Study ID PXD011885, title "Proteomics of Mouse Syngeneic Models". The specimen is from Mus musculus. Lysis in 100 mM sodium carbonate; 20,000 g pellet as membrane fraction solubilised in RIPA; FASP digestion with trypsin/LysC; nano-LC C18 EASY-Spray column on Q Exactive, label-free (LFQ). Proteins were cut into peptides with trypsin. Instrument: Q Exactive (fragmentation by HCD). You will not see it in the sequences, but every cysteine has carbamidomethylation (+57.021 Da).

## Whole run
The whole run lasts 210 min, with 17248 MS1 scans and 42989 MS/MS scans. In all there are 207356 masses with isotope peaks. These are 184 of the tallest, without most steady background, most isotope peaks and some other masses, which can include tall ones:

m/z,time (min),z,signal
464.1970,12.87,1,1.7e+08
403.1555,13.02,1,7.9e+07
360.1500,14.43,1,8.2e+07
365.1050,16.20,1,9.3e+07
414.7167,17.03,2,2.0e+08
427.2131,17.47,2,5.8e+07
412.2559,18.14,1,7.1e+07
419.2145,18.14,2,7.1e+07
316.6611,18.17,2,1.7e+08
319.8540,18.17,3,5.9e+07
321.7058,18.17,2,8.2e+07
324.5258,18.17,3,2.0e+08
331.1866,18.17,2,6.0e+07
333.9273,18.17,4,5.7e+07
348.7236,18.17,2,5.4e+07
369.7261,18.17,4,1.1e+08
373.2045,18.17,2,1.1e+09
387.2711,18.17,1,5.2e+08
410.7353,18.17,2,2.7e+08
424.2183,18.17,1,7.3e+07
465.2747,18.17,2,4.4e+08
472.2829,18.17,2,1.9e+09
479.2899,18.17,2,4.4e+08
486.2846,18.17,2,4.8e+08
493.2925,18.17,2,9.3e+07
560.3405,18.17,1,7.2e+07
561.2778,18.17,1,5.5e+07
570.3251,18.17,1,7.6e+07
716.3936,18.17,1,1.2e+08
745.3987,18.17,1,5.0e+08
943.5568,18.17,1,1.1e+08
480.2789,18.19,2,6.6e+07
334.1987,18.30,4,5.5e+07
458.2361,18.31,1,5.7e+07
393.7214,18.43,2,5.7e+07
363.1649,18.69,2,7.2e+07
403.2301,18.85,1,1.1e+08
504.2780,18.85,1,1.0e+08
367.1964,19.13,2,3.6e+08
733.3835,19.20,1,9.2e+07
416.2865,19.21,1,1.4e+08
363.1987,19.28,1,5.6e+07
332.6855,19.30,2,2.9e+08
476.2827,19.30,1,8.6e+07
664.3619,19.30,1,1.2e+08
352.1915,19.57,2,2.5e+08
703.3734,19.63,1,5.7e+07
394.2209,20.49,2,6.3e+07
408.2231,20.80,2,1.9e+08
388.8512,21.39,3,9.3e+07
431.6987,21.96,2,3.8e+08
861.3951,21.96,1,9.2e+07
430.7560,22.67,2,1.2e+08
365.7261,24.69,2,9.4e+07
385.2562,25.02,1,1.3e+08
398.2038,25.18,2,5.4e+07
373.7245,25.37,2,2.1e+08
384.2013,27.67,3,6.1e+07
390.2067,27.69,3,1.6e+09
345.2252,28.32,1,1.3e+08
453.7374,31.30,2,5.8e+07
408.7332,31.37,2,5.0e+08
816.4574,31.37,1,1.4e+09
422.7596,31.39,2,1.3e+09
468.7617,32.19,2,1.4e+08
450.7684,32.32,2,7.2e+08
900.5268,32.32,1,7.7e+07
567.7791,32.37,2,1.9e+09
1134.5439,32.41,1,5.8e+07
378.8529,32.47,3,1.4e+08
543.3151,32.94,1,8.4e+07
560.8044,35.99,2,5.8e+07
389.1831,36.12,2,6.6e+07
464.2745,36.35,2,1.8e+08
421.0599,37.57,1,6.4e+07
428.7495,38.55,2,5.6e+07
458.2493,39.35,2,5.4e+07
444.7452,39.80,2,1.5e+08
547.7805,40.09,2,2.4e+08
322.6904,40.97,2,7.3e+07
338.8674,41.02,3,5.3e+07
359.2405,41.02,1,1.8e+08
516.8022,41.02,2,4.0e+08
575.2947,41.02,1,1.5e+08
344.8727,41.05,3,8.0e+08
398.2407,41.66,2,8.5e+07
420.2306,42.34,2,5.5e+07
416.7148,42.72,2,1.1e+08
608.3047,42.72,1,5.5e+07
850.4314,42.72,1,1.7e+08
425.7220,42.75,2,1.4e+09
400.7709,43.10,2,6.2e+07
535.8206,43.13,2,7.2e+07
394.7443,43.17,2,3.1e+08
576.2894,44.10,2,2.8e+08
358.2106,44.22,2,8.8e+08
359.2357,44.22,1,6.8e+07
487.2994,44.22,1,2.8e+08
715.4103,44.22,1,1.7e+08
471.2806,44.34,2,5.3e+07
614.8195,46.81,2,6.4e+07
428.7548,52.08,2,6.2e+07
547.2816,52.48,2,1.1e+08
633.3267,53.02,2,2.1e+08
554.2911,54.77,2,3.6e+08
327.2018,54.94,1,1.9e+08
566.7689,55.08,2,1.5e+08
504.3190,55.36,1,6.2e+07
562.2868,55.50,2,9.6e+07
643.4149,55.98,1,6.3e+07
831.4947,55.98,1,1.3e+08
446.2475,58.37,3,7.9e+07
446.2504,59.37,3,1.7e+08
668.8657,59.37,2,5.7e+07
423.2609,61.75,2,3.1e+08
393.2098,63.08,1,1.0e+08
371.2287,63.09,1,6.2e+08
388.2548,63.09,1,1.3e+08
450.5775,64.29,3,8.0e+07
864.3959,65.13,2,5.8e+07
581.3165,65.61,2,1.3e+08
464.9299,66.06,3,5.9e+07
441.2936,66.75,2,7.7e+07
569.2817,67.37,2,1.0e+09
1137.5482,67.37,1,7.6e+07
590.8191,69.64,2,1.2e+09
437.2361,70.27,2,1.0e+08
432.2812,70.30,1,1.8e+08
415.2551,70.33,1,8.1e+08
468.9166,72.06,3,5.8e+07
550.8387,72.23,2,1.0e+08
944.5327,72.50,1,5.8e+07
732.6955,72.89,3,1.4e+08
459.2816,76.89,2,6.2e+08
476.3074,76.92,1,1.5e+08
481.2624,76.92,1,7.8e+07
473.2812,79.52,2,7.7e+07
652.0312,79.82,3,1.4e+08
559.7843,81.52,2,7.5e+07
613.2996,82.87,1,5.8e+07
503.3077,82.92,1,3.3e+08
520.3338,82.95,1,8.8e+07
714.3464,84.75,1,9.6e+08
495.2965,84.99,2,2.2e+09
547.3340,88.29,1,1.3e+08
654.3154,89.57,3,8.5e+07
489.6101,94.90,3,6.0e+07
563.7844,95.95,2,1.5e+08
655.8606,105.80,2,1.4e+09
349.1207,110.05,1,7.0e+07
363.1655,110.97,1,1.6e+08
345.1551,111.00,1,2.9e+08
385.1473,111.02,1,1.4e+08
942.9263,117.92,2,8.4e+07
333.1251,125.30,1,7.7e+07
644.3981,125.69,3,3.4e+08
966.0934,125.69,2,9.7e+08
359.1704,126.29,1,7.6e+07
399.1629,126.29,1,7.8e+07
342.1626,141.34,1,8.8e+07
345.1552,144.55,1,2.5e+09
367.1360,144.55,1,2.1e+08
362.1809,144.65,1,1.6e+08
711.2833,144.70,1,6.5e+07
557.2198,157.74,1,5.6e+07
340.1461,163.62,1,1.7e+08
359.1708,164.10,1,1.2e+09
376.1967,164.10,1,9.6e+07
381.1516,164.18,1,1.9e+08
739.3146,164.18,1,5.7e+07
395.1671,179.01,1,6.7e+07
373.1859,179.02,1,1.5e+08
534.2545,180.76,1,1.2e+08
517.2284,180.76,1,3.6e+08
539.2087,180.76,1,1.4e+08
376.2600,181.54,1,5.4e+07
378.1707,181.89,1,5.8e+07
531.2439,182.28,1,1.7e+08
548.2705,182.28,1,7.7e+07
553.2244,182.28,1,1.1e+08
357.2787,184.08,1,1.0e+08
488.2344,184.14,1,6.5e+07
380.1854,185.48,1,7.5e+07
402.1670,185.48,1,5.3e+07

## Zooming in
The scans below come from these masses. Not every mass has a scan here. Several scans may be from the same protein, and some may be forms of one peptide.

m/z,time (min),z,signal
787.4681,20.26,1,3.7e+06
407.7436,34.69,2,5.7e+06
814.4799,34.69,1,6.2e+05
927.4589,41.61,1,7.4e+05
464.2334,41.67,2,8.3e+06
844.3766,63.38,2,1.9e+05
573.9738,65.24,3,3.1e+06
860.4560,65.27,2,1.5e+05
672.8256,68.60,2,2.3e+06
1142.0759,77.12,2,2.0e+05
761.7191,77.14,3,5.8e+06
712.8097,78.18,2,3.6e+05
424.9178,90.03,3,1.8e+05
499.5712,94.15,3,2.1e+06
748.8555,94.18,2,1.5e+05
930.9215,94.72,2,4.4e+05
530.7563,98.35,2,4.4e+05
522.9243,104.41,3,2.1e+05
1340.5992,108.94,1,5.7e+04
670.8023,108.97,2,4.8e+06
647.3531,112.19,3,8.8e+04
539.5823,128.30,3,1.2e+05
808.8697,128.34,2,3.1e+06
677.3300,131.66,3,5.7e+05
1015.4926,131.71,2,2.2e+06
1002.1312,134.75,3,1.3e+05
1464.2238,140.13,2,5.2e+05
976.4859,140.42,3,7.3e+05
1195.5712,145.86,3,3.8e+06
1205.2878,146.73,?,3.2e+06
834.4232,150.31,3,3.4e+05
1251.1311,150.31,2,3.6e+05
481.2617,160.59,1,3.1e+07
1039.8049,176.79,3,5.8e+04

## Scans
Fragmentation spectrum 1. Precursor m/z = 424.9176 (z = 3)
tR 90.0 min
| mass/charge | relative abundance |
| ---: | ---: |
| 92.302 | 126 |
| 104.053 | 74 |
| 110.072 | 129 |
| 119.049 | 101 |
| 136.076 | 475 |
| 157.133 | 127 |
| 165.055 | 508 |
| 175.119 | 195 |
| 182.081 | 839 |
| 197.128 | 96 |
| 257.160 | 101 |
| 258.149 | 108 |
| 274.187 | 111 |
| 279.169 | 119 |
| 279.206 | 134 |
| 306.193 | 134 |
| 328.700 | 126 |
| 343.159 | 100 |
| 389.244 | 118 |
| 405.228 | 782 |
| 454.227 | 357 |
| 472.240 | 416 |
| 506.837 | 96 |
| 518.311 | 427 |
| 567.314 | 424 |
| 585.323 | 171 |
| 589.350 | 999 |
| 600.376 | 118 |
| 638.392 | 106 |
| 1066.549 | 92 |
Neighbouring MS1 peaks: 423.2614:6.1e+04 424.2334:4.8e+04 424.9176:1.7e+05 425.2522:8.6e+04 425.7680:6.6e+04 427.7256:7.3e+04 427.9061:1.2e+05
Proposed sequence: LDKDIVALMVR, 99%
Source protein: DNA topoisomerase 2-alpha (Top2a, Q01320)
Peak labels:
175.119 → y(1)
274.187 → y(2)
405.228 → y(3)
518.311 → y(4)
589.350 → y(5)
472.240 → b(4)
585.323 → b(5)
257.160 → y(2)-NH3
454.227 → b(4)-H2O
567.314 → b(5)-H2O
104.053 → imm. M

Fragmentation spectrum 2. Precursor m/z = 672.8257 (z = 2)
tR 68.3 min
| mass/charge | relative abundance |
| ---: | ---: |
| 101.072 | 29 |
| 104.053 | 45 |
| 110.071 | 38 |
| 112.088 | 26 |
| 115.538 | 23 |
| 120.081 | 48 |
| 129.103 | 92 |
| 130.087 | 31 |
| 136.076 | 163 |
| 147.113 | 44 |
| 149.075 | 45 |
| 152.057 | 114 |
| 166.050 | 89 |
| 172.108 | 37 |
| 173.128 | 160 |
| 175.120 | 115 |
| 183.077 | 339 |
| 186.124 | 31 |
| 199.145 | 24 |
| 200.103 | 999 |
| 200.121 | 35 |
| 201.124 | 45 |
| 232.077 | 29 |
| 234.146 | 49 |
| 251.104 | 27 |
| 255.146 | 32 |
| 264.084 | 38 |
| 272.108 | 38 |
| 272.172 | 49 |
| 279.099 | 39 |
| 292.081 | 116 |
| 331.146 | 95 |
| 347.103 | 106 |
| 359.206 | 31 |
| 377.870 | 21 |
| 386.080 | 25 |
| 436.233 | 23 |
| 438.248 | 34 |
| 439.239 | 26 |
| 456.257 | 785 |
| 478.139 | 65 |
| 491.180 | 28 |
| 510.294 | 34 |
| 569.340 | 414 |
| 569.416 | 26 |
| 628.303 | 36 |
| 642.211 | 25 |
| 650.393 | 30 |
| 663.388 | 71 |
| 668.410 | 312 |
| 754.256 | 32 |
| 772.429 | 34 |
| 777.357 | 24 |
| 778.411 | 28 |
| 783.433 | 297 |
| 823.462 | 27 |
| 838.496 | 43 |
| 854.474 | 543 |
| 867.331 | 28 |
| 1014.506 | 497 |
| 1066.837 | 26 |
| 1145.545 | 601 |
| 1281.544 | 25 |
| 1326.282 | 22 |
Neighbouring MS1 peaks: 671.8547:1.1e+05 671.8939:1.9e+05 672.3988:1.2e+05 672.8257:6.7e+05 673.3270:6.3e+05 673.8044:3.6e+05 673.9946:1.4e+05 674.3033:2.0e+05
Proposed sequence: AQMCADVLPSPR, 99%
Source protein: DNA topoisomerase 2-alpha (Top2a, Q01320)
Peak labels:
175.120 → y(1)
272.172 → y(2)
359.206 → y(3)
456.257 → y(4)
569.340 → y(5)
668.410 → y(6)
783.433 → y(7)
854.474 → y(8)
1014.506 → y(9)
1145.545 → y(10)
200.103 → b(2)
331.146 → b(3)
491.180 → b(4)
255.146 → y(2)-NH3
438.248 → y(4)-H2O
650.393 → y(6)-H2O
628.303 → y(11)-H2O++
183.077 → b(2)-NH3
172.108 → a(2)
232.077 → int. CA
264.084 → int. MC-CO
292.081 → int. MC
347.103 → int. CAD
478.139 → int. MCAD
101.072 → imm. Q
104.053 → imm. M
112.088 → imm. R-NH3

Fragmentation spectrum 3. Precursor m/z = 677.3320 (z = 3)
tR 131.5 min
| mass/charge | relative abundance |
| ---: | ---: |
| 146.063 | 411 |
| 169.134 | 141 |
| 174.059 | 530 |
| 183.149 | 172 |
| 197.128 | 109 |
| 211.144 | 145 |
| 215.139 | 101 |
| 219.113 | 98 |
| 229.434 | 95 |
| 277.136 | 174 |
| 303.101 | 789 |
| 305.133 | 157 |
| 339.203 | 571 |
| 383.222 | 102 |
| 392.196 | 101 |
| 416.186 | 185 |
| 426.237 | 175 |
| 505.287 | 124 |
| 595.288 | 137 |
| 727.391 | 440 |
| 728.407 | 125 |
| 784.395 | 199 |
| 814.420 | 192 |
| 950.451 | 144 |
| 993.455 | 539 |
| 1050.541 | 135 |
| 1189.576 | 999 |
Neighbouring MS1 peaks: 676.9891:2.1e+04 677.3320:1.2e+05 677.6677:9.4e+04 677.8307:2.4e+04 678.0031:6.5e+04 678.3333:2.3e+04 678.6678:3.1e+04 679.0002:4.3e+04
Proposed sequence: (ac)-MELSPLQPVNENMLMNK, 90%
Source protein: DNA topoisomerase 2-alpha (Top2a, Q01320)
Peak labels:
392.196 → y(3)
505.287 → y(4)
993.455 → y(8)
1189.576 → y(10)
595.288 → y(10)++
174.059 → b(1)
303.101 → b(2)
416.186 → b(3)
146.063 → a(1)
169.134 → int. PV-CO
183.149 → int. PL-CO
197.128 → int. PV
211.144 → int. PL
339.203 → int. PLQ
426.237 → int. SPLQ

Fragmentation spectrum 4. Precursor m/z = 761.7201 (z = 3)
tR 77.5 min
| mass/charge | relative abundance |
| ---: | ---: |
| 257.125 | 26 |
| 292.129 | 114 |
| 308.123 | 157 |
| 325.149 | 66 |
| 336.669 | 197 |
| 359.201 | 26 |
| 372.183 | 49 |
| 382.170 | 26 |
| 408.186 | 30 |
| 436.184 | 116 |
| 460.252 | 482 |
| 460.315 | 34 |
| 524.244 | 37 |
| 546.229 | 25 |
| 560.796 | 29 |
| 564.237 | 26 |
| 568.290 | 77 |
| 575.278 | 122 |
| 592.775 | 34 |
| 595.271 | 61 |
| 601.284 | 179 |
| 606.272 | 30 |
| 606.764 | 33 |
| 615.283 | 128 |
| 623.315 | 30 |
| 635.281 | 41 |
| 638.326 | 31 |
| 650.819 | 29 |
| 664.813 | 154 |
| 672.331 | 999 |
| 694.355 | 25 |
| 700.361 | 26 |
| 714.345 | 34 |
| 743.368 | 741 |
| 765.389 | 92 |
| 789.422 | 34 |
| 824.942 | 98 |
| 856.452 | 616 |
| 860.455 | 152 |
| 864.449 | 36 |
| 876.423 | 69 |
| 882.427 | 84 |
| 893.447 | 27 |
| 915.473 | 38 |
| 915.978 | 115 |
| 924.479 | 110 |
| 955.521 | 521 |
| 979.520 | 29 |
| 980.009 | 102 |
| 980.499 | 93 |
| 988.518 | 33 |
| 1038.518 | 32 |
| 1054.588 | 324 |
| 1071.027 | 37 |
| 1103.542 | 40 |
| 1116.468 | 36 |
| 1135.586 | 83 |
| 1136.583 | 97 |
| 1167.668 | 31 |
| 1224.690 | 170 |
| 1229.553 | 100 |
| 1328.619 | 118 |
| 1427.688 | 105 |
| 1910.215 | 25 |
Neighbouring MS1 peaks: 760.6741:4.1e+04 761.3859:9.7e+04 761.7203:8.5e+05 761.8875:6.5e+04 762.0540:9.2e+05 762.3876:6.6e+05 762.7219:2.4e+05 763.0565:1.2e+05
Proposed sequence: SGYQQAASEHGLVVIAPDTSPR, 99%
Source protein: S-formylglutathione hydrolase (Esd, Q9R0P3)
Peak labels:
359.201 → y(3)
460.252 → y(4)
575.278 → y(5)
672.331 → y(6)
336.669 → y(6)++
743.368 → y(7)
372.183 → y(7)++
856.452 → y(8)
955.521 → y(9)
1054.588 → y(10)
1167.668 → y(11)
1224.690 → y(12)
789.422 → y(15)++
824.942 → y(16)++
860.455 → y(17)++
924.479 → y(18)++
988.518 → y(19)++
308.123 → b(3)
436.184 → b(4)
564.237 → b(5)
635.281 → b(6)
1116.468 → b(11)
1229.553 → b(12)
615.283 → b(12)++
1328.619 → b(13)
664.813 → b(13)++
1427.688 → b(14)
714.345 → b(14)++
915.473 → y(18)-H2O++
915.978 → y(18)-NH3++
979.520 → y(19)-H2O++
980.009 → y(19)-NH3++
546.229 → b(5)-H2O
606.272 → b(12)-H2O++
606.764 → b(12)-NH3++
408.186 → a(4)
257.125 → int. QQ
292.129 → int. YQ

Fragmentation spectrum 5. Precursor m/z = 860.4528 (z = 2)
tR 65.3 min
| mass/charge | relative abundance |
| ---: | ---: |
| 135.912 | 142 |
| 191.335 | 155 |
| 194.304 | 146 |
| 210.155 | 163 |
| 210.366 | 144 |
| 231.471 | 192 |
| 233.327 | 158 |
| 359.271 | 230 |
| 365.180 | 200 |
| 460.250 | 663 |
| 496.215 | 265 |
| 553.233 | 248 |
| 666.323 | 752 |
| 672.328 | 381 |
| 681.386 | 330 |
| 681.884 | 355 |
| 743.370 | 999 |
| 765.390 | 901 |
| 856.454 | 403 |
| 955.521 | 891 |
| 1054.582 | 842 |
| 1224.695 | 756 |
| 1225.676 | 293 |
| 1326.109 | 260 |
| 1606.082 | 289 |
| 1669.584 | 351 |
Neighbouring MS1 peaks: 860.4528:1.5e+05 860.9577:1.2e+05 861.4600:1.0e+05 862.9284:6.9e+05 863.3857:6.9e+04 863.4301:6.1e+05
Against scan 4, this peptide measures about 563.25 Da lighter. Recurring here: scan 4's y(4), y(6), y(7), y(8), y(9), y(10) and y(12). Shifted by that mass: scan 4's b(11) to 553.233 (b(6) here).
Proposed sequence: AASEHGLVVIAPDTSPR, 99%
Source protein: S-formylglutathione hydrolase (Esd, Q9R0P3)
Peak labels:
460.250 → y(4)
672.328 → y(6)
743.370 → y(7)
856.454 → y(8)
955.521 → y(9)
1054.582 → y(10)
1224.695 → y(12)
681.386 → y(13)++
496.215 → b(5)
553.233 → b(6)
666.323 → b(7)
765.390 → b(8)
681.884 → y(13)++ iso1

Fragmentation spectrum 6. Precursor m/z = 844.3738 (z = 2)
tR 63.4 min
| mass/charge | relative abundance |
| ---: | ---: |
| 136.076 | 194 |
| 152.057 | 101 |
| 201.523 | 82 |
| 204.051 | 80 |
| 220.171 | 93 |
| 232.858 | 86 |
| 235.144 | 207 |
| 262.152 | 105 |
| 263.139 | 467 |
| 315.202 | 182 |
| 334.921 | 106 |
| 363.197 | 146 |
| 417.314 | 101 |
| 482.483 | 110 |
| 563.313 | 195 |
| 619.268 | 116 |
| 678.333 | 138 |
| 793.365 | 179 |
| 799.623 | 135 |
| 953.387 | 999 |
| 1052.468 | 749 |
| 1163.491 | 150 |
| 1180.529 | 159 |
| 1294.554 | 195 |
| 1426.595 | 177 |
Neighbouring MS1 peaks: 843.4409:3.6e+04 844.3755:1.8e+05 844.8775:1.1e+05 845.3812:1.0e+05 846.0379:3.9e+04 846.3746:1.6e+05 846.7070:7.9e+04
Proposed sequence: VYMNQVCDDTVTSR, 99%
Source protein: Armadillo repeat-containing X-linked protein 3 (Armcx3, Q8BHS6)
Peak labels:
262.152 → y(2)
363.197 → y(3)
563.313 → y(5)
678.333 → y(6)
793.365 → y(7)
953.387 → y(8)
1052.468 → y(9)
1180.529 → y(10)
1294.554 → y(11)
263.139 → b(2)
1426.595 → b(12)
1163.491 → y(10)-NH3
235.144 → a(2)
136.076 → imm. Y

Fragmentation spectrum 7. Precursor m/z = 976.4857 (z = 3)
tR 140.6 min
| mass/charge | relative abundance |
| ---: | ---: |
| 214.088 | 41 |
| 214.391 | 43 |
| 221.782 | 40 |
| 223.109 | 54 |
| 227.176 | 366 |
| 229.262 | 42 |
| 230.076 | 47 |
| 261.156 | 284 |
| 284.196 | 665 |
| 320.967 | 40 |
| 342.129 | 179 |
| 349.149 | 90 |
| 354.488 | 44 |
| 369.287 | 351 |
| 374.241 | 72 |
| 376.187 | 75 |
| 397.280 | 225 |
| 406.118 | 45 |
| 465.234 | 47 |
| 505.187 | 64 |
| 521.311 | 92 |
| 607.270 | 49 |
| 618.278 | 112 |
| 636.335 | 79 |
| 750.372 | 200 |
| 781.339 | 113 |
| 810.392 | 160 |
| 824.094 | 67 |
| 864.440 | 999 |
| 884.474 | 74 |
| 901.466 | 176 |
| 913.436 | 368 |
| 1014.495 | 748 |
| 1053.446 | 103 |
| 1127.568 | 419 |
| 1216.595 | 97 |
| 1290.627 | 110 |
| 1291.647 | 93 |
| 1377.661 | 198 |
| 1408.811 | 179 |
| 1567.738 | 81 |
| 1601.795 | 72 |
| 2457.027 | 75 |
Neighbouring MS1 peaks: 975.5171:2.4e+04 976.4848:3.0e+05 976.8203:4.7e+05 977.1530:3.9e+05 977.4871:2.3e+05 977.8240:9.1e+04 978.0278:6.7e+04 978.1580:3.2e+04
Proposed sequence: LLGLPEDYLYGQSTSYLTYNDFINK, 99%
Source protein: DNA topoisomerase 2-alpha (Top2a, Q01320)
Peak labels:
261.156 → y(2)
374.241 → y(3)
521.311 → y(4)
636.335 → y(5)
750.372 → y(6)
913.436 → y(7)
1014.495 → y(8)
1127.568 → y(9)
1290.627 → y(10)
1377.661 → y(11)
227.176 → b(2)
284.196 → b(3)
397.280 → b(4)
901.466 → b(8)
369.287 → a(4)
230.076 → int. ND
342.129 → int. PED
349.149 → int. YGQ
376.187 → int. DFI
465.234 → int. TSYL
618.278 → int. PEDYL
781.339 → int. PEDYLY

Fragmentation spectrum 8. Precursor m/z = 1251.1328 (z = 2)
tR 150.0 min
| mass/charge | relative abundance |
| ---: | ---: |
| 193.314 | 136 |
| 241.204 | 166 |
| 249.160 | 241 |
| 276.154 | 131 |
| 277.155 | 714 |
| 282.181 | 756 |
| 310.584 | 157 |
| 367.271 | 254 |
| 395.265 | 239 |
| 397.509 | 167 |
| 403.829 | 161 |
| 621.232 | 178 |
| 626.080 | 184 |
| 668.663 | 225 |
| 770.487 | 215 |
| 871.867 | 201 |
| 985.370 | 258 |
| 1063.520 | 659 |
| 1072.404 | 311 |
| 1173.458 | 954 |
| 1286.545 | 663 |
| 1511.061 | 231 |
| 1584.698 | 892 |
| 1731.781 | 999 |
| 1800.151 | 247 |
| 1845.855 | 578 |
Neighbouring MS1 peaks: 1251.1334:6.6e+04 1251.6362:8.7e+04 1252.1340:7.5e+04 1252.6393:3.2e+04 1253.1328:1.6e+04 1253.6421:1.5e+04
Proposed sequence: IYVPALIFGQLLTSSNYDDDEK, 90%
Source protein: DNA topoisomerase 2-alpha (Top2a, Q01320)
Peak labels:
276.154 → y(2)
621.232 → y(5)
985.370 → y(8)
1072.404 → y(9)
1173.458 → y(10)
1286.545 → y(11)
1584.698 → y(14)
1731.781 → y(15)
1063.520 → y(19)++
277.155 → b(2)
770.487 → b(7)
249.160 → a(2)
282.181 → int. PAL
395.265 → int. PALI

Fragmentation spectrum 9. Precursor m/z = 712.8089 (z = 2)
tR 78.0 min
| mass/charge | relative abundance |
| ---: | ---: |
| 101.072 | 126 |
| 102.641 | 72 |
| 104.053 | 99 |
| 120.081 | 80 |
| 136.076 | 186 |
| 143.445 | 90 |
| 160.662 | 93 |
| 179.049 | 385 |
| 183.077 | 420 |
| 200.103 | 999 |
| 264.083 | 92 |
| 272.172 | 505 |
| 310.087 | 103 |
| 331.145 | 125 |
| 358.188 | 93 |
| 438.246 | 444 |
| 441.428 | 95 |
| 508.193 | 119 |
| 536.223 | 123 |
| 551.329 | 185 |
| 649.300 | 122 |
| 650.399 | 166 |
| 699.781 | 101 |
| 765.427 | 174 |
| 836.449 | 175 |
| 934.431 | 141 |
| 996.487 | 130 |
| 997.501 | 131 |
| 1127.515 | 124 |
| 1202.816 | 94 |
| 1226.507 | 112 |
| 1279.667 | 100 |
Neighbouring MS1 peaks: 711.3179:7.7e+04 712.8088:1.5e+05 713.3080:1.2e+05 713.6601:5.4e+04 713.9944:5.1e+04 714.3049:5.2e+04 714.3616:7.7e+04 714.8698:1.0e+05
Against scan 2, the neutral mass is about 79.97 Da heavier. Recurring here: scan 2's b(2), b(3) and y(2). Moved by the same mass: scan 2's y(4) to 536.223, y(5) to 649.300, y(8) to 934.431.
Proposed sequence: AQMCADVLPS(ph)PR, 99%
Source protein: DNA topoisomerase 2-alpha (Top2a, Q01320)
Peak labels:
272.172 → y(2)
536.223 → y(4)
649.300 → y(5)
934.431 → y(8)
200.103 → b(2)
331.145 → b(3)
438.246 → y(4)-H3PO4
551.329 → y(5)-H3PO4
650.399 → y(6)-H3PO4
765.427 → y(7)-H3PO4
836.449 → y(8)-H3PO4
996.487 → y(9)-H3PO4
1127.515 → y(10)-H3PO4
183.077 → b(2)-NH3
101.072 → imm. Q
104.053 → imm. M

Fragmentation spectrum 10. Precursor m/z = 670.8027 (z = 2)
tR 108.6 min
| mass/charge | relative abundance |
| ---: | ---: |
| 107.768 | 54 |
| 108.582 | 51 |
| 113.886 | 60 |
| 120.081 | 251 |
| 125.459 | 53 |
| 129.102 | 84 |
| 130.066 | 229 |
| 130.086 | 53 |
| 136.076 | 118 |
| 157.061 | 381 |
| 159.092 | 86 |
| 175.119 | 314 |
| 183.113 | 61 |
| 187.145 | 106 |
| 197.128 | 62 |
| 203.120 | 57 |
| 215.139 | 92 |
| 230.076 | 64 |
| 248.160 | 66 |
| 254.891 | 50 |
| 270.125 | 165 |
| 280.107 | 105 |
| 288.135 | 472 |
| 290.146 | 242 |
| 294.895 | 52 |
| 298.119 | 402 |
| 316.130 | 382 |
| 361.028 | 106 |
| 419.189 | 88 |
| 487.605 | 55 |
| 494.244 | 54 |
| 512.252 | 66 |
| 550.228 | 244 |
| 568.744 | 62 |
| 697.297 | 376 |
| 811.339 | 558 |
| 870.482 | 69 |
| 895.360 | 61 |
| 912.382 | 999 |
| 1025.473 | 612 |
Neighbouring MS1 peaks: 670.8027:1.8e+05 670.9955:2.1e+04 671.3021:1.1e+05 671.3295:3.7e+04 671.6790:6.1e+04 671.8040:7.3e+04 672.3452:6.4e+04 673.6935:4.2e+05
Proposed sequence: EWLTNFMEDR, 99%
Source protein: DNA topoisomerase 2-alpha (Top2a, Q01320) (or a close relative)
Peak labels:
175.119 → y(1)
290.146 → y(2)
419.189 → y(3)
550.228 → y(4)
697.297 → y(5)
811.339 → y(6)
912.382 → y(7)
1025.473 → y(8)
316.130 → b(2)
895.360 → y(7)-NH3
298.119 → b(2)-H2O
512.252 → b(4)-H2O
288.135 → a(2)
187.145 → int. LT-CO
197.128 → int. LT-H2O
215.139 → int. LT
120.081 → imm. F
159.092 → imm. W

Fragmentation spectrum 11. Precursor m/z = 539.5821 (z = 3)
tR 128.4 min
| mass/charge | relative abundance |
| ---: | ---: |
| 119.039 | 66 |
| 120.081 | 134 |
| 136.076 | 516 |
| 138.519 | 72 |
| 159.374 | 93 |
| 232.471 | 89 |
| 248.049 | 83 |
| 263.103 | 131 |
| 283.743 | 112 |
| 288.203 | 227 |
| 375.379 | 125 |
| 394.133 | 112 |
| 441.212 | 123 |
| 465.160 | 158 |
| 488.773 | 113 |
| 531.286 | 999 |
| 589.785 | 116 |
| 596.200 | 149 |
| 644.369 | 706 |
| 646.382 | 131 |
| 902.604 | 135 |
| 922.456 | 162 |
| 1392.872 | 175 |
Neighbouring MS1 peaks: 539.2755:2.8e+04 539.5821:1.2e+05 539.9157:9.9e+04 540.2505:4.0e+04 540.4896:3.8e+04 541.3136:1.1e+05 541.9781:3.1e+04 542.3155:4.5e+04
Proposed sequence: SDFDMVDYLNELR, 99%
Source protein: Importin subunit beta-1 (Kpnb1, P70168)
Peak labels:
288.203 → y(2)
531.286 → y(4)
644.369 → y(5)
922.456 → y(7)
465.160 → b(4)
596.200 → b(5)
263.103 → int. DF
120.081 → imm. F
136.076 → imm. Y

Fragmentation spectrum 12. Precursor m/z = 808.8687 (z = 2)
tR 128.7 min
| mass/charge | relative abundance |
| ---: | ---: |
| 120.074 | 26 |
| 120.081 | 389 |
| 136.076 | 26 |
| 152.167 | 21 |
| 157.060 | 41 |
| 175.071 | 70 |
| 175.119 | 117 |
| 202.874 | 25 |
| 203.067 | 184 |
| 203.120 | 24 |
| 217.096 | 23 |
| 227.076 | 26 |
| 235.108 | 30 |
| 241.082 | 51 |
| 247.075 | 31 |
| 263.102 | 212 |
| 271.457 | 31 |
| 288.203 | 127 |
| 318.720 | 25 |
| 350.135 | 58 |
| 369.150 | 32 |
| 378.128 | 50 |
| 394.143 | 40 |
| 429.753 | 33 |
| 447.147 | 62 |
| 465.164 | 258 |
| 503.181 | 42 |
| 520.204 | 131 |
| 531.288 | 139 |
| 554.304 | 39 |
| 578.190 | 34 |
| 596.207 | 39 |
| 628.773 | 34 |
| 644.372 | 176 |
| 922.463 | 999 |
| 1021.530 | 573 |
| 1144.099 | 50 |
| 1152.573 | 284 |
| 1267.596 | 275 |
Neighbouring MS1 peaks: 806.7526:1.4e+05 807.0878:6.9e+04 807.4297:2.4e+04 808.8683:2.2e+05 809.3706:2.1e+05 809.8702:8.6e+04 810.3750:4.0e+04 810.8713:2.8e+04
Same neutral mass as scan 11, at another charge and at about the same time. The peaks in common include scan 11's b(4), b(5), y(2), y(4), y(5) and y(7).
Proposed sequence: SDFDMVDYLNELR, 99%
Source protein: Importin subunit beta-1 (Kpnb1, P70168)
Peak labels:
175.119 → y(1)
288.203 → y(2)
531.288 → y(4)
644.372 → y(5)
922.463 → y(7)
1021.530 → y(8)
1152.573 → y(9)
1267.596 → y(10)
203.067 → b(2)
350.135 → b(3)
465.164 → b(4)
596.207 → b(5)
447.147 → b(4)-H2O
578.190 → b(5)-H2O
175.071 → a(2)
235.108 → int. DF-CO
247.075 → int. DM
263.102 → int. DF
378.128 → int. DFD
394.143 → int. FDM
120.081 → imm. F
136.076 → imm. Y

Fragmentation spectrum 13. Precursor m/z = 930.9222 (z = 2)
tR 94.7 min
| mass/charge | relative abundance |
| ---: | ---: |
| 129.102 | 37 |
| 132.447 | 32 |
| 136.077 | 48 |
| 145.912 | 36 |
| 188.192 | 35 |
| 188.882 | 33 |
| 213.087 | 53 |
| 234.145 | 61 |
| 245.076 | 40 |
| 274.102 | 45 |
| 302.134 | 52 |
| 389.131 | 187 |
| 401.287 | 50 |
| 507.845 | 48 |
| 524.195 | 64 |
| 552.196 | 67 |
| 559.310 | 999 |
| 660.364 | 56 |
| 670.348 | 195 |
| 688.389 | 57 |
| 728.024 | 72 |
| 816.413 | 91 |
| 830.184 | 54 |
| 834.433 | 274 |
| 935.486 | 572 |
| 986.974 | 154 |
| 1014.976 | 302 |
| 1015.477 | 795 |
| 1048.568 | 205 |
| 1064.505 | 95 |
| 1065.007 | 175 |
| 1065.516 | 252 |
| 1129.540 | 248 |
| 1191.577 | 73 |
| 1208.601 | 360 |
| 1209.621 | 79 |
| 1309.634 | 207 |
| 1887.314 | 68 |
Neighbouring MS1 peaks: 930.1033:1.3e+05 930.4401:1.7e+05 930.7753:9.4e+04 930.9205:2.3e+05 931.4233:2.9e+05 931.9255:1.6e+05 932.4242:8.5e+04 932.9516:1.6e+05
Proposed sequence: SGEDYTCITFQPDLSK, 99%
Source protein: DNA topoisomerase 2-alpha (Top2a, Q01320)
Peak labels:
234.145 → y(2)
559.310 → y(5)
834.433 → y(7)
935.486 → y(8)
1048.568 → y(9)
1208.601 → y(10)
274.102 → b(3)
389.131 → b(4)
552.196 → b(5)
129.102 → y(1)-H2O
670.348 → y(6)-NH3
1191.577 → y(10)-NH3
213.087 → int. PD
245.076 → int. ED
136.077 → imm. Y

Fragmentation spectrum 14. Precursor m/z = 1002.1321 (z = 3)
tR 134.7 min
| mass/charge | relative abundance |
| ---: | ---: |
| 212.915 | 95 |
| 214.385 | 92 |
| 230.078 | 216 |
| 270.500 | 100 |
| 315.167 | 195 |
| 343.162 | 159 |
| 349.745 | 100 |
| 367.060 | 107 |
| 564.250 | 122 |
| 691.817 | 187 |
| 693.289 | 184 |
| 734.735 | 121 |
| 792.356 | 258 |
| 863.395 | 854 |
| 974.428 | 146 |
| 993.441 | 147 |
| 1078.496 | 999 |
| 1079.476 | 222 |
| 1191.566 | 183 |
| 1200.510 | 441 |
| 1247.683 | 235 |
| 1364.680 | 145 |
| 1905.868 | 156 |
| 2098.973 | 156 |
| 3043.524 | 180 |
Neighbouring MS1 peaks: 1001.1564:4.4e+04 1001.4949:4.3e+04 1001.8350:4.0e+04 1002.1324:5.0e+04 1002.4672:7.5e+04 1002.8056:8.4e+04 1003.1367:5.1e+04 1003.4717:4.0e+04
Proposed sequence: DGGLPEESAHVSSFEVTALSQAVEEMER, 90%
Source protein: Serine/threonine-protein kinase RIO2 (Riok2, Q9CQS5)
Peak labels:
564.250 → y(4)
693.289 → y(5)
792.356 → y(6)
863.395 → y(7)
1078.496 → y(9)
1191.566 → y(10)
230.078 → b(3)
343.162 → b(4)
993.441 → b(10)
974.428 → y(8)-NH3
315.167 → a(4)

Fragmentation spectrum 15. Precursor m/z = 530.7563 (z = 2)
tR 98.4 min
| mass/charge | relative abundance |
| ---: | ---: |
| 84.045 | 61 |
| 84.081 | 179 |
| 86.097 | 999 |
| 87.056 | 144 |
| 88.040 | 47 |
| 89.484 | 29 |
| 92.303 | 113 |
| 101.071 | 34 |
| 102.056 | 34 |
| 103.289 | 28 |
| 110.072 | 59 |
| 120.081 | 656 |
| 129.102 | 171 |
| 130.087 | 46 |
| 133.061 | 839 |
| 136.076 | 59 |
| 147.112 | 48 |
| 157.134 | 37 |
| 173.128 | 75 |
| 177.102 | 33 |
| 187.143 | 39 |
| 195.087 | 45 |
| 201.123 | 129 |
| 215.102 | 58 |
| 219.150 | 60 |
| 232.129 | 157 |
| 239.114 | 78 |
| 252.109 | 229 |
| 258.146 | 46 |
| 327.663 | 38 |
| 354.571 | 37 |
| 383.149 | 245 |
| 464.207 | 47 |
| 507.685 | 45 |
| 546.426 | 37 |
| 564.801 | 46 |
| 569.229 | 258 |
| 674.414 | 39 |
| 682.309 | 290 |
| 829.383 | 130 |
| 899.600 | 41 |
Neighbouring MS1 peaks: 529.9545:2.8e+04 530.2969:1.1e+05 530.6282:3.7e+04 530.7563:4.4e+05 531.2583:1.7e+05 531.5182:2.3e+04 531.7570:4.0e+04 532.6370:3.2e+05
Proposed sequence: NHMWIFVN, 99%
Source protein: DNA topoisomerase 2-alpha (Top2a, Q01320)
Peak labels:
133.061 → y(1)
232.129 → y(2)
252.109 → b(2)
383.149 → b(3)
569.229 → b(4)
682.309 → b(5)
829.383 → b(6)
215.102 → y(2)-NH3
87.056 → a(1)
86.097 → imm. L/I
110.072 → imm. H
120.081 → imm. F

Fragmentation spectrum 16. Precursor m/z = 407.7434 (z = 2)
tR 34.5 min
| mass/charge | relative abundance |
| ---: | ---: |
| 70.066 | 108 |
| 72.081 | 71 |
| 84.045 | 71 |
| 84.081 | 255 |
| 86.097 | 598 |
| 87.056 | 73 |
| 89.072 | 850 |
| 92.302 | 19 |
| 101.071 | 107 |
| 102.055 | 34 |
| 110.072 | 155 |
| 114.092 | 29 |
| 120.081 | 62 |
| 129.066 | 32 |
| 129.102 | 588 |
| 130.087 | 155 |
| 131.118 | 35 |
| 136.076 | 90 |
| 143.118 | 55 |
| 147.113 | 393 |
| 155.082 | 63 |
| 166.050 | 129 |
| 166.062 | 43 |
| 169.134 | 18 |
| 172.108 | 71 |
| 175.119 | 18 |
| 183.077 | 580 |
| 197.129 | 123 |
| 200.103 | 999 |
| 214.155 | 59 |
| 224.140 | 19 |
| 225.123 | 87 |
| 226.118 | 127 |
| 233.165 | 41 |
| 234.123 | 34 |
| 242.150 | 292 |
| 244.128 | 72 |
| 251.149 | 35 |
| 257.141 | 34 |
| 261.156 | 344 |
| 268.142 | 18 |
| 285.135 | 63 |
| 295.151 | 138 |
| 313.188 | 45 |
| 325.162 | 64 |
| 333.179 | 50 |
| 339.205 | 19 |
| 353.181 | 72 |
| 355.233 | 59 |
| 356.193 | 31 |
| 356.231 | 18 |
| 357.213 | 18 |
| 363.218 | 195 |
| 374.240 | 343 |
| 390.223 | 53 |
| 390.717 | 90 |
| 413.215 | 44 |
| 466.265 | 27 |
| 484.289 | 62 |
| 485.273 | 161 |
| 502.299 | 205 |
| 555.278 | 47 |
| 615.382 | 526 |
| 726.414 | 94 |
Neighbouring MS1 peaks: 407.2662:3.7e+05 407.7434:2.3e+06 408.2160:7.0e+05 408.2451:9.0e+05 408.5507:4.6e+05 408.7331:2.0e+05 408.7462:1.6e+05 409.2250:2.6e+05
Proposed sequence: AQIQLNK, 99%
Source protein: DNA topoisomerase 2-alpha (Top2a, Q01320)
Peak labels:
147.113 → y(1)
261.156 → y(2)
374.240 → y(3)
502.299 → y(4)
615.382 → y(5)
200.103 → b(2)
313.188 → b(3)
129.102 → y(1)-H2O
130.087 → y(1)-NH3
244.128 → y(2)-NH3
356.231 → y(3)-H2O
357.213 → y(3)-NH3
484.289 → y(4)-H2O
485.273 → y(4)-NH3
726.414 → y(6)-NH3
183.077 → b(2)-NH3
172.108 → a(2)
214.155 → int. QI-CO
242.150 → int. QI
355.233 → int. IQL
356.193 → int. QLN
84.045 → imm. Q-NH3
84.081 → imm. K-NH3
86.097 → imm. L/I
87.056 → imm. N
101.071 → imm. Q

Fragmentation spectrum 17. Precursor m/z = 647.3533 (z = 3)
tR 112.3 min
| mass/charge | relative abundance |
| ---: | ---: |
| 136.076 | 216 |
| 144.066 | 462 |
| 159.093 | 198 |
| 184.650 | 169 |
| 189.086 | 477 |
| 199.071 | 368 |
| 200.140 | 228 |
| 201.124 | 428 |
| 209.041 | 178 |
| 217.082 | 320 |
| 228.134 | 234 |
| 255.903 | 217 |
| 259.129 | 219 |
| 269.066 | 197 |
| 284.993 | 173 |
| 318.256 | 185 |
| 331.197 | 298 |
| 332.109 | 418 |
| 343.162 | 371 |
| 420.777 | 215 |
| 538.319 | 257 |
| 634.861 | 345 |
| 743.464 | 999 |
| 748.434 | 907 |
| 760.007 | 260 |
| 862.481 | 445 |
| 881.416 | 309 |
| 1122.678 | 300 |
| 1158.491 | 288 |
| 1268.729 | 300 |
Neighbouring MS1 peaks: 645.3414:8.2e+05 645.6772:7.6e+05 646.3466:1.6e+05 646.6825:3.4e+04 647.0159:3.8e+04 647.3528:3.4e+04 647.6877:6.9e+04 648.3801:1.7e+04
Proposed sequence: DTDINIFSYKPTLLTAK, 90%
Source protein: Cap-specific mRNA (nucleoside-2'-O-)-methyltransferase 1 (Cmtr1, Q9DBC3)
Peak labels:
743.464 → y(7)
1268.729 → y(11)
634.861 → y(11)++
748.434 → y(13)++
862.481 → y(15)++
217.082 → b(2)
332.109 → b(3)
200.140 → y(2)-H2O
201.124 → y(2)-NH3
199.071 → b(2)-H2O
189.086 → a(2)
228.134 → int. IN
343.162 → int. DIN
136.076 → imm. Y

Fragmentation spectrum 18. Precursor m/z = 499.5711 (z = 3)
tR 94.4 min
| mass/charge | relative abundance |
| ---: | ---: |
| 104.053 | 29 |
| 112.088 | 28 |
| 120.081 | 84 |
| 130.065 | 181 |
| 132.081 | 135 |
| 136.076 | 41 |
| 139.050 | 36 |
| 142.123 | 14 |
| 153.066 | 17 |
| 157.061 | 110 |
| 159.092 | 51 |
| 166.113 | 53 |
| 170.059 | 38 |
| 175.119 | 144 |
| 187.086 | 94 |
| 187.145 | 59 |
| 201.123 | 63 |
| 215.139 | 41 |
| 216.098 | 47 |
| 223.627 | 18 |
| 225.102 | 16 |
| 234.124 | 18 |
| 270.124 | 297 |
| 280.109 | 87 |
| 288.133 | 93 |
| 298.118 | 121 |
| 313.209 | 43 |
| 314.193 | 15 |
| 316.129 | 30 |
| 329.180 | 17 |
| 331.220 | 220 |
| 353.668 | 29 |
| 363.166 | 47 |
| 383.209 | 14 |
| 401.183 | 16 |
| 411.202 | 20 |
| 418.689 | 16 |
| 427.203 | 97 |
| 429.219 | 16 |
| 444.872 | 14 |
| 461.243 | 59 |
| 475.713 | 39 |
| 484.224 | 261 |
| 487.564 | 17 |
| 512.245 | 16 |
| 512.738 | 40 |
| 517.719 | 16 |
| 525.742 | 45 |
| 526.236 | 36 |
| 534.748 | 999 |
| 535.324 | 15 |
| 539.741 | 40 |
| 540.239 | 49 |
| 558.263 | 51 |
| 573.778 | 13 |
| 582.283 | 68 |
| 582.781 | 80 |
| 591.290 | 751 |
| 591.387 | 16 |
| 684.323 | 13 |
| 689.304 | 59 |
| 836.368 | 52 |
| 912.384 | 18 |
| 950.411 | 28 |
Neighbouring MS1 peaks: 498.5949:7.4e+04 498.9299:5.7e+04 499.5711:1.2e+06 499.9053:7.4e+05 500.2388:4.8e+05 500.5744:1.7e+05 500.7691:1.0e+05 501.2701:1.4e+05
Proposed sequence: EWLTNFMEDRR, 99%
Source protein: DNA topoisomerase 2-alpha (Top2a, Q01320) (or a close relative)
Peak labels:
175.119 → y(1)
331.220 → y(2)
166.113 → y(2)++
223.627 → y(3)++
353.668 → y(5)++
427.203 → y(6)++
484.224 → y(7)++
534.748 → y(8)++
591.290 → y(9)++
684.323 → y(10)++
316.129 → b(2)
313.209 → y(2)-H2O
314.193 → y(2)-NH3
558.263 → y(4)-NH3
689.304 → y(5)-NH3
836.368 → y(6)-NH3
418.689 → y(6)-NH3++
950.411 → y(7)-NH3
475.713 → y(7)-NH3++
525.742 → y(8)-H2O++
526.236 → y(8)-NH3++
582.283 → y(9)-H2O++
582.781 → y(9)-NH3++
298.118 → b(2)-H2O
411.202 → b(3)-H2O
512.245 → b(4)-H2O
288.133 → a(2)
187.145 → int. LT-CO
215.139 → int. LT
216.098 → int. TN
329.180 → int. LTN
363.166 → int. TNF
104.053 → imm. M
112.088 → imm. R-NH3
120.081 → imm. F
159.092 → imm. W

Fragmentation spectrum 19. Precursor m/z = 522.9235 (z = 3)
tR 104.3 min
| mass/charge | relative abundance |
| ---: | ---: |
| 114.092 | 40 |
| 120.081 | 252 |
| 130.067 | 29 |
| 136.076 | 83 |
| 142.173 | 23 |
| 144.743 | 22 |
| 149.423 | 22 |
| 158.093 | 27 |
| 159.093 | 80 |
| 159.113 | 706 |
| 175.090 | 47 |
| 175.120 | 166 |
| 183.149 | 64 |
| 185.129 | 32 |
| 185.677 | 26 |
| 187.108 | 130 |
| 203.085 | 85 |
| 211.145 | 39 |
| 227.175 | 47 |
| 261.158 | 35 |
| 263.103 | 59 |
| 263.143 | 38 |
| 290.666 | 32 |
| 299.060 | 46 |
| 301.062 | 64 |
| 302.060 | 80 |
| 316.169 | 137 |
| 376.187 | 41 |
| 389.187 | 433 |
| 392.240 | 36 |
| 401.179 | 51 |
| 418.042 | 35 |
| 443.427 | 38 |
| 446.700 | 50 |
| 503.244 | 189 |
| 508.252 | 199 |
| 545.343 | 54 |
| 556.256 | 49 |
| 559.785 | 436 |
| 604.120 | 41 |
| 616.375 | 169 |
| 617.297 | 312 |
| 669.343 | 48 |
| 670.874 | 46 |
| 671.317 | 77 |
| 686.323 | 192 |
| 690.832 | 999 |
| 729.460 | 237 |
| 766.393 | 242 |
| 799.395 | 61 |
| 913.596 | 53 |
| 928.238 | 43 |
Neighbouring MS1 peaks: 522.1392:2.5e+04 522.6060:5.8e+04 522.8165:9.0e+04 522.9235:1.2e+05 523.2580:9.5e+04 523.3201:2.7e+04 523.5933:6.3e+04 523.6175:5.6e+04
Proposed sequence: SVFDILDGEEMRR, 99%
Source protein: Cap-specific mRNA (nucleoside-2'-O-)-methyltransferase 1 (Cmtr1, Q9DBC3)
Peak labels:
175.120 → y(1)
389.187 → y(6)++
446.700 → y(7)++
503.244 → y(8)++
559.785 → y(9)++
617.297 → y(10)++
690.832 → y(11)++
187.108 → b(2)
158.093 → y(1)-NH3
316.169 → b(3)-H2O
159.113 → a(2)
227.175 → int. IL
263.103 → int. FD
376.187 → int. FDI
120.081 → imm. F

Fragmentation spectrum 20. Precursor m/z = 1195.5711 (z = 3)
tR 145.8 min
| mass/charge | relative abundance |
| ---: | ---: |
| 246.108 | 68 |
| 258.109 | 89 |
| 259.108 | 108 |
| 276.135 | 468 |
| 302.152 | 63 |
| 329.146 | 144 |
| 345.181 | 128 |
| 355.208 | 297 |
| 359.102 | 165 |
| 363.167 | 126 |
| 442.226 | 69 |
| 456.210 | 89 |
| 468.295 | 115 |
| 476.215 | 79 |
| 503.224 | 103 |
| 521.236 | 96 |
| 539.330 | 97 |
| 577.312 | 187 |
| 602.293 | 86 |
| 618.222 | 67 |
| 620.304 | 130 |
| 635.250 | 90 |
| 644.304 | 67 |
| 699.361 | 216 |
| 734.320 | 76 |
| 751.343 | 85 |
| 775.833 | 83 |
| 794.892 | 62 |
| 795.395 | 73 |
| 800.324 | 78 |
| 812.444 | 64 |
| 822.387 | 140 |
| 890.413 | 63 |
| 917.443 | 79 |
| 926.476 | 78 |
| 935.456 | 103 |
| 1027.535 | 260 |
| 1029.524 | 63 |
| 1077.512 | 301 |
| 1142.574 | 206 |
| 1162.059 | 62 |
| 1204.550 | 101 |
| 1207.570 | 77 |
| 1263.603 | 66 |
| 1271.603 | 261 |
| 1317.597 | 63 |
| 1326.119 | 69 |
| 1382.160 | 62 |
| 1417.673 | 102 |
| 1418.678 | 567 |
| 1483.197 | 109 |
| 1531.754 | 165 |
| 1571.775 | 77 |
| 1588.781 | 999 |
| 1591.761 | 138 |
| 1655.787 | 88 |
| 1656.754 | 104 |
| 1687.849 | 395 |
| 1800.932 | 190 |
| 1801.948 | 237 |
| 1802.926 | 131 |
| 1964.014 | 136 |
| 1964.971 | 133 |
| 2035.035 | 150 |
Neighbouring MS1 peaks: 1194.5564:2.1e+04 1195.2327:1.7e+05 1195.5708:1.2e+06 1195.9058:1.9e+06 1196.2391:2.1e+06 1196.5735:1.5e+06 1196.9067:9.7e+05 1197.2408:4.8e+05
Proposed sequence: FQSSAVM(ox)ALQEACE(-h2o)AYLVGLFEDTNLCAIHAK, 45%; alternatively FQSSAVM(ox)ALQE(-h2o)ACEAYLVGLFEDTNLCAIHAK, 40%
Source protein: Histone H3.1 (H3c1, P68433)
Peak labels for the leading candidate:
355.208 → y(3)
468.295 → y(4)
539.330 → y(5)
699.361 → y(6)
812.444 → y(7)
1027.535 → y(9)
1271.603 → y(11)
1418.678 → y(12)
1531.754 → y(13)
1588.781 → y(14)
794.892 → y(14)++
1687.849 → y(15)
1800.932 → y(16)
2035.035 → y(18)
1483.197 → y(26)++
276.135 → b(2)
363.167 → b(3)
521.236 → b(5)
620.304 → b(6)
259.108 → b(2)-NH3
503.224 → b(5)-H2O
602.293 → b(6)-H2O
246.108 → int. SSA
258.109 → int. QE
329.146 → int. QEA
795.395 → y(14)++ iso1
1801.948 → y(16) iso1

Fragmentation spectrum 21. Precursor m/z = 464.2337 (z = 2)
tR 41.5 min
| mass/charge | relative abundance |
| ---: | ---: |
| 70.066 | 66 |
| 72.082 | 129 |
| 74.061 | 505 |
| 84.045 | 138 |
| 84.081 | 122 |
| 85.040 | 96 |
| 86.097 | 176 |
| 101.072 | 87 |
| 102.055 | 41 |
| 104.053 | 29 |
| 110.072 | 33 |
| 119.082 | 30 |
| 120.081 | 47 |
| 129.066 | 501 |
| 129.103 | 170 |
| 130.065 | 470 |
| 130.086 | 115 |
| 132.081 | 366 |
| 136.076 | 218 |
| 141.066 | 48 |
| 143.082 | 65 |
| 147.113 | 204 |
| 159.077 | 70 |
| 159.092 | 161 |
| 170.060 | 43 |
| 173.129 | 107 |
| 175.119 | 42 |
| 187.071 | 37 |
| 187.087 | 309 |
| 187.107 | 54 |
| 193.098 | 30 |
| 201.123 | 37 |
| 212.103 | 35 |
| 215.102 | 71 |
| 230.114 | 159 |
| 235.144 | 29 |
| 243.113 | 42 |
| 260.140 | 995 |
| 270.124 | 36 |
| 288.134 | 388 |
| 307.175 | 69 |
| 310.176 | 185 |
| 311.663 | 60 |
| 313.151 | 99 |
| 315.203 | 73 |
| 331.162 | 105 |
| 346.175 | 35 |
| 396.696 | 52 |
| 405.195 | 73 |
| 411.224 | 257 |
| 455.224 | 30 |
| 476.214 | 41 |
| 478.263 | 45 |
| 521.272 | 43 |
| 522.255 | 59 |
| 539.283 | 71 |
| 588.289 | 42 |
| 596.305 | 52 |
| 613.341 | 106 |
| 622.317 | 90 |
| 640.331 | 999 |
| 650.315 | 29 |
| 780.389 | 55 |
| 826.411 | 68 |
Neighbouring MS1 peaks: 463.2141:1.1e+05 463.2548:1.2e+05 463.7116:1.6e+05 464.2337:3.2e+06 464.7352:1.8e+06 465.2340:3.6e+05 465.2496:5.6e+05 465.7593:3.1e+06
Proposed sequence: TWTQTYK, 99%
Source protein: DNA topoisomerase 2-alpha (Top2a, Q01320)
Peak labels:
147.113 → y(1)
310.176 → y(2)
411.224 → y(3)
539.283 → y(4)
640.331 → y(5)
826.411 → y(6)
288.134 → b(2)
129.103 → y(1)-H2O
130.086 → y(1)-NH3
521.272 → y(4)-H2O
522.255 → y(4)-NH3
622.317 → y(5)-H2O
311.663 → y(5)-H2O++
405.195 → y(6)-NH3++
270.124 → b(2)-H2O
74.061 → a(1)
260.140 → a(2)
455.224 → precursor-H2O++
212.103 → int. TQ-H2O
230.114 → int. TQ
313.151 → int. TQT-H2O
331.162 → int. TQT
84.045 → imm. Q-NH3
84.081 → imm. K-NH3
101.072 → imm. Q
136.076 → imm. Y
159.092 → imm. W

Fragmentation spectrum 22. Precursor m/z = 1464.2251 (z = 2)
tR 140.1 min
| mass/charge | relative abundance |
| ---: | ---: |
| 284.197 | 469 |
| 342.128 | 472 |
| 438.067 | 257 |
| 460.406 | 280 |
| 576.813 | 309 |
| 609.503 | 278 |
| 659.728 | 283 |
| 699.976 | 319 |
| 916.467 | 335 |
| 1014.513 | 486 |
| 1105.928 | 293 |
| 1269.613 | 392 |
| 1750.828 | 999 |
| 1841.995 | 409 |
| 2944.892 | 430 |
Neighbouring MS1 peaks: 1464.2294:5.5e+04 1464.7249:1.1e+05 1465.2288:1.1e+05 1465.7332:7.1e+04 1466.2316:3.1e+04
Proposed sequence: LLGLPEDYLYGQSTSYLTYNDFINK, 60%
Source protein: DNA topoisomerase 2-alpha (Top2a, Q01320), if the peptide is right
Peak labels:
1750.828 → y(15)
284.197 → b(3)
342.128 → int. PED

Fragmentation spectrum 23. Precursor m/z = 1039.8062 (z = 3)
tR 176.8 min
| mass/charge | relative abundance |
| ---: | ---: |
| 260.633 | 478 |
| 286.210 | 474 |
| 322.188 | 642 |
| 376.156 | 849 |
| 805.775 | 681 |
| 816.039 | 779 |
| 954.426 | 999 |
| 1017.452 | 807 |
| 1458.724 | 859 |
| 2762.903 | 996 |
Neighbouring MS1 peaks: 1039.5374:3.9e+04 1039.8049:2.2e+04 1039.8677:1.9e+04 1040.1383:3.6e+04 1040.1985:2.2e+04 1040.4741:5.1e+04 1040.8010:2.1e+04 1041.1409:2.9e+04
Proposed sequence: M(ox)DLIDLEDETIDAEVMNSLAVTMDDFR, 55%; alternatively MDLIDLEDETIDAEVM(ox)NSLAVTMDDFR, 5%
Source protein: Transitional endoplasmic reticulum ATPase (Vcp, Q01853), if the peptide is right
Peak labels for the leading candidate:
322.188 → y(2)
954.426 → y(8)
376.156 → b(3)

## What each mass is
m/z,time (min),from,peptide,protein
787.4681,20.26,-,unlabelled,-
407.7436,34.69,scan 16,AQIQLNK,Top2a
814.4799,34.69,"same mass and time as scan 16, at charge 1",AQIQLNK,Top2a
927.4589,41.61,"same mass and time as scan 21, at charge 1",TWTQTYK,Top2a
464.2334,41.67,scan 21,TWTQTYK,Top2a
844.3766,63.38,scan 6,VYMNQVCDDTVTSR,Armcx3
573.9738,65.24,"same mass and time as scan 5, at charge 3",AASEHGLVVIAPDTSPR,Esd
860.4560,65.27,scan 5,AASEHGLVVIAPDTSPR,Esd
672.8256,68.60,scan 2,AQMCADVLPSPR,Top2a
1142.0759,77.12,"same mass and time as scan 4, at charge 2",SGYQQAASEHGLVVIAPDTSPR,Esd
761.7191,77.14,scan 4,SGYQQAASEHGLVVIAPDTSPR,Esd
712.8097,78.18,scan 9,AQMCADVLPS(ph)PR,Top2a
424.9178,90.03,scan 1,LDKDIVALMVR,Top2a
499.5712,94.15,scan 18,EWLTNFMEDRR,Top2a (or a close relative)
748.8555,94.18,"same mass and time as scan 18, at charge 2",EWLTNFMEDRR,Top2a (or a close relative)
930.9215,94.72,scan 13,SGEDYTCITFQPDLSK,Top2a
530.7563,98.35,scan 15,NHMWIFVN,Top2a
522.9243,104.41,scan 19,SVFDILDGEEMRR,Cmtr1
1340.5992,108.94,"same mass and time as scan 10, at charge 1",EWLTNFMEDR,Top2a (or a close relative)
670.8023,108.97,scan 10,EWLTNFMEDR,Top2a (or a close relative)
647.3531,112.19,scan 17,DTDINIFSYKPTLLTAK,Cmtr1
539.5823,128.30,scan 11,SDFDMVDYLNELR,Kpnb1
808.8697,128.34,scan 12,SDFDMVDYLNELR,Kpnb1
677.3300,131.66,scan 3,(ac)-MELSPLQPVNENMLMNK,Top2a
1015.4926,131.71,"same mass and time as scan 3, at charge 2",(ac)-MELSPLQPVNENMLMNK,Top2a
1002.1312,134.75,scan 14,DGGLPEESAHVSSFEVTALSQAVEEMER,Riok2
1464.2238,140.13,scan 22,LLGLPEDYLYGQSTSYLTYNDFINK (uncertain),"Top2a, if the peptide is right"
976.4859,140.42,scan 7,LLGLPEDYLYGQSTSYLTYNDFINK,Top2a
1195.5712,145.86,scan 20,FQSSAVM(ox)ALQEACE(-h2o)AYLVGLFEDTNLCAIHAK (site uncertain),H3c1
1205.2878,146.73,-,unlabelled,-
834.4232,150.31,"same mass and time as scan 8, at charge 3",IYVPALIFGQLLTSSNYDDDEK,Top2a
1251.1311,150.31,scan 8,IYVPALIFGQLLTSSNYDDDEK,Top2a
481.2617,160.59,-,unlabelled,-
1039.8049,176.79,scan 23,M(ox)DLIDLEDETIDAEVMNSLAVTMDDFR (uncertain),"Vcp, if the peptide is right"

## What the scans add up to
- Scans 1, 2, 3, 7, 8, 9, 10, 13, 15, 16, 18 and 21: 11 peptides of DNA topoisomerase 2-alpha (Top2a, Q01320). These scans cover residues 1-17, 134-155, 209-224, 230-240, 357-364, 418-424, 662-672, 676-700, 929-935 and 1202-1213 of its 1528 residues. 2 of the peptides could also come from a close relative. Scan 22 may belong here too.
- Scans 4 and 5: 2 peptides of S-formylglutathione hydrolase (Esd, Q9R0P3). These scans cover residues 65-86 of its 282 residues.
- Scans 17 and 19: 2 peptides of Cap-specific mRNA (nucleoside-2'-O-)-methyltransferase 1 (Cmtr1, Q9DBC3). These scans cover residues 203-215 and 563-579 of its 837 residues.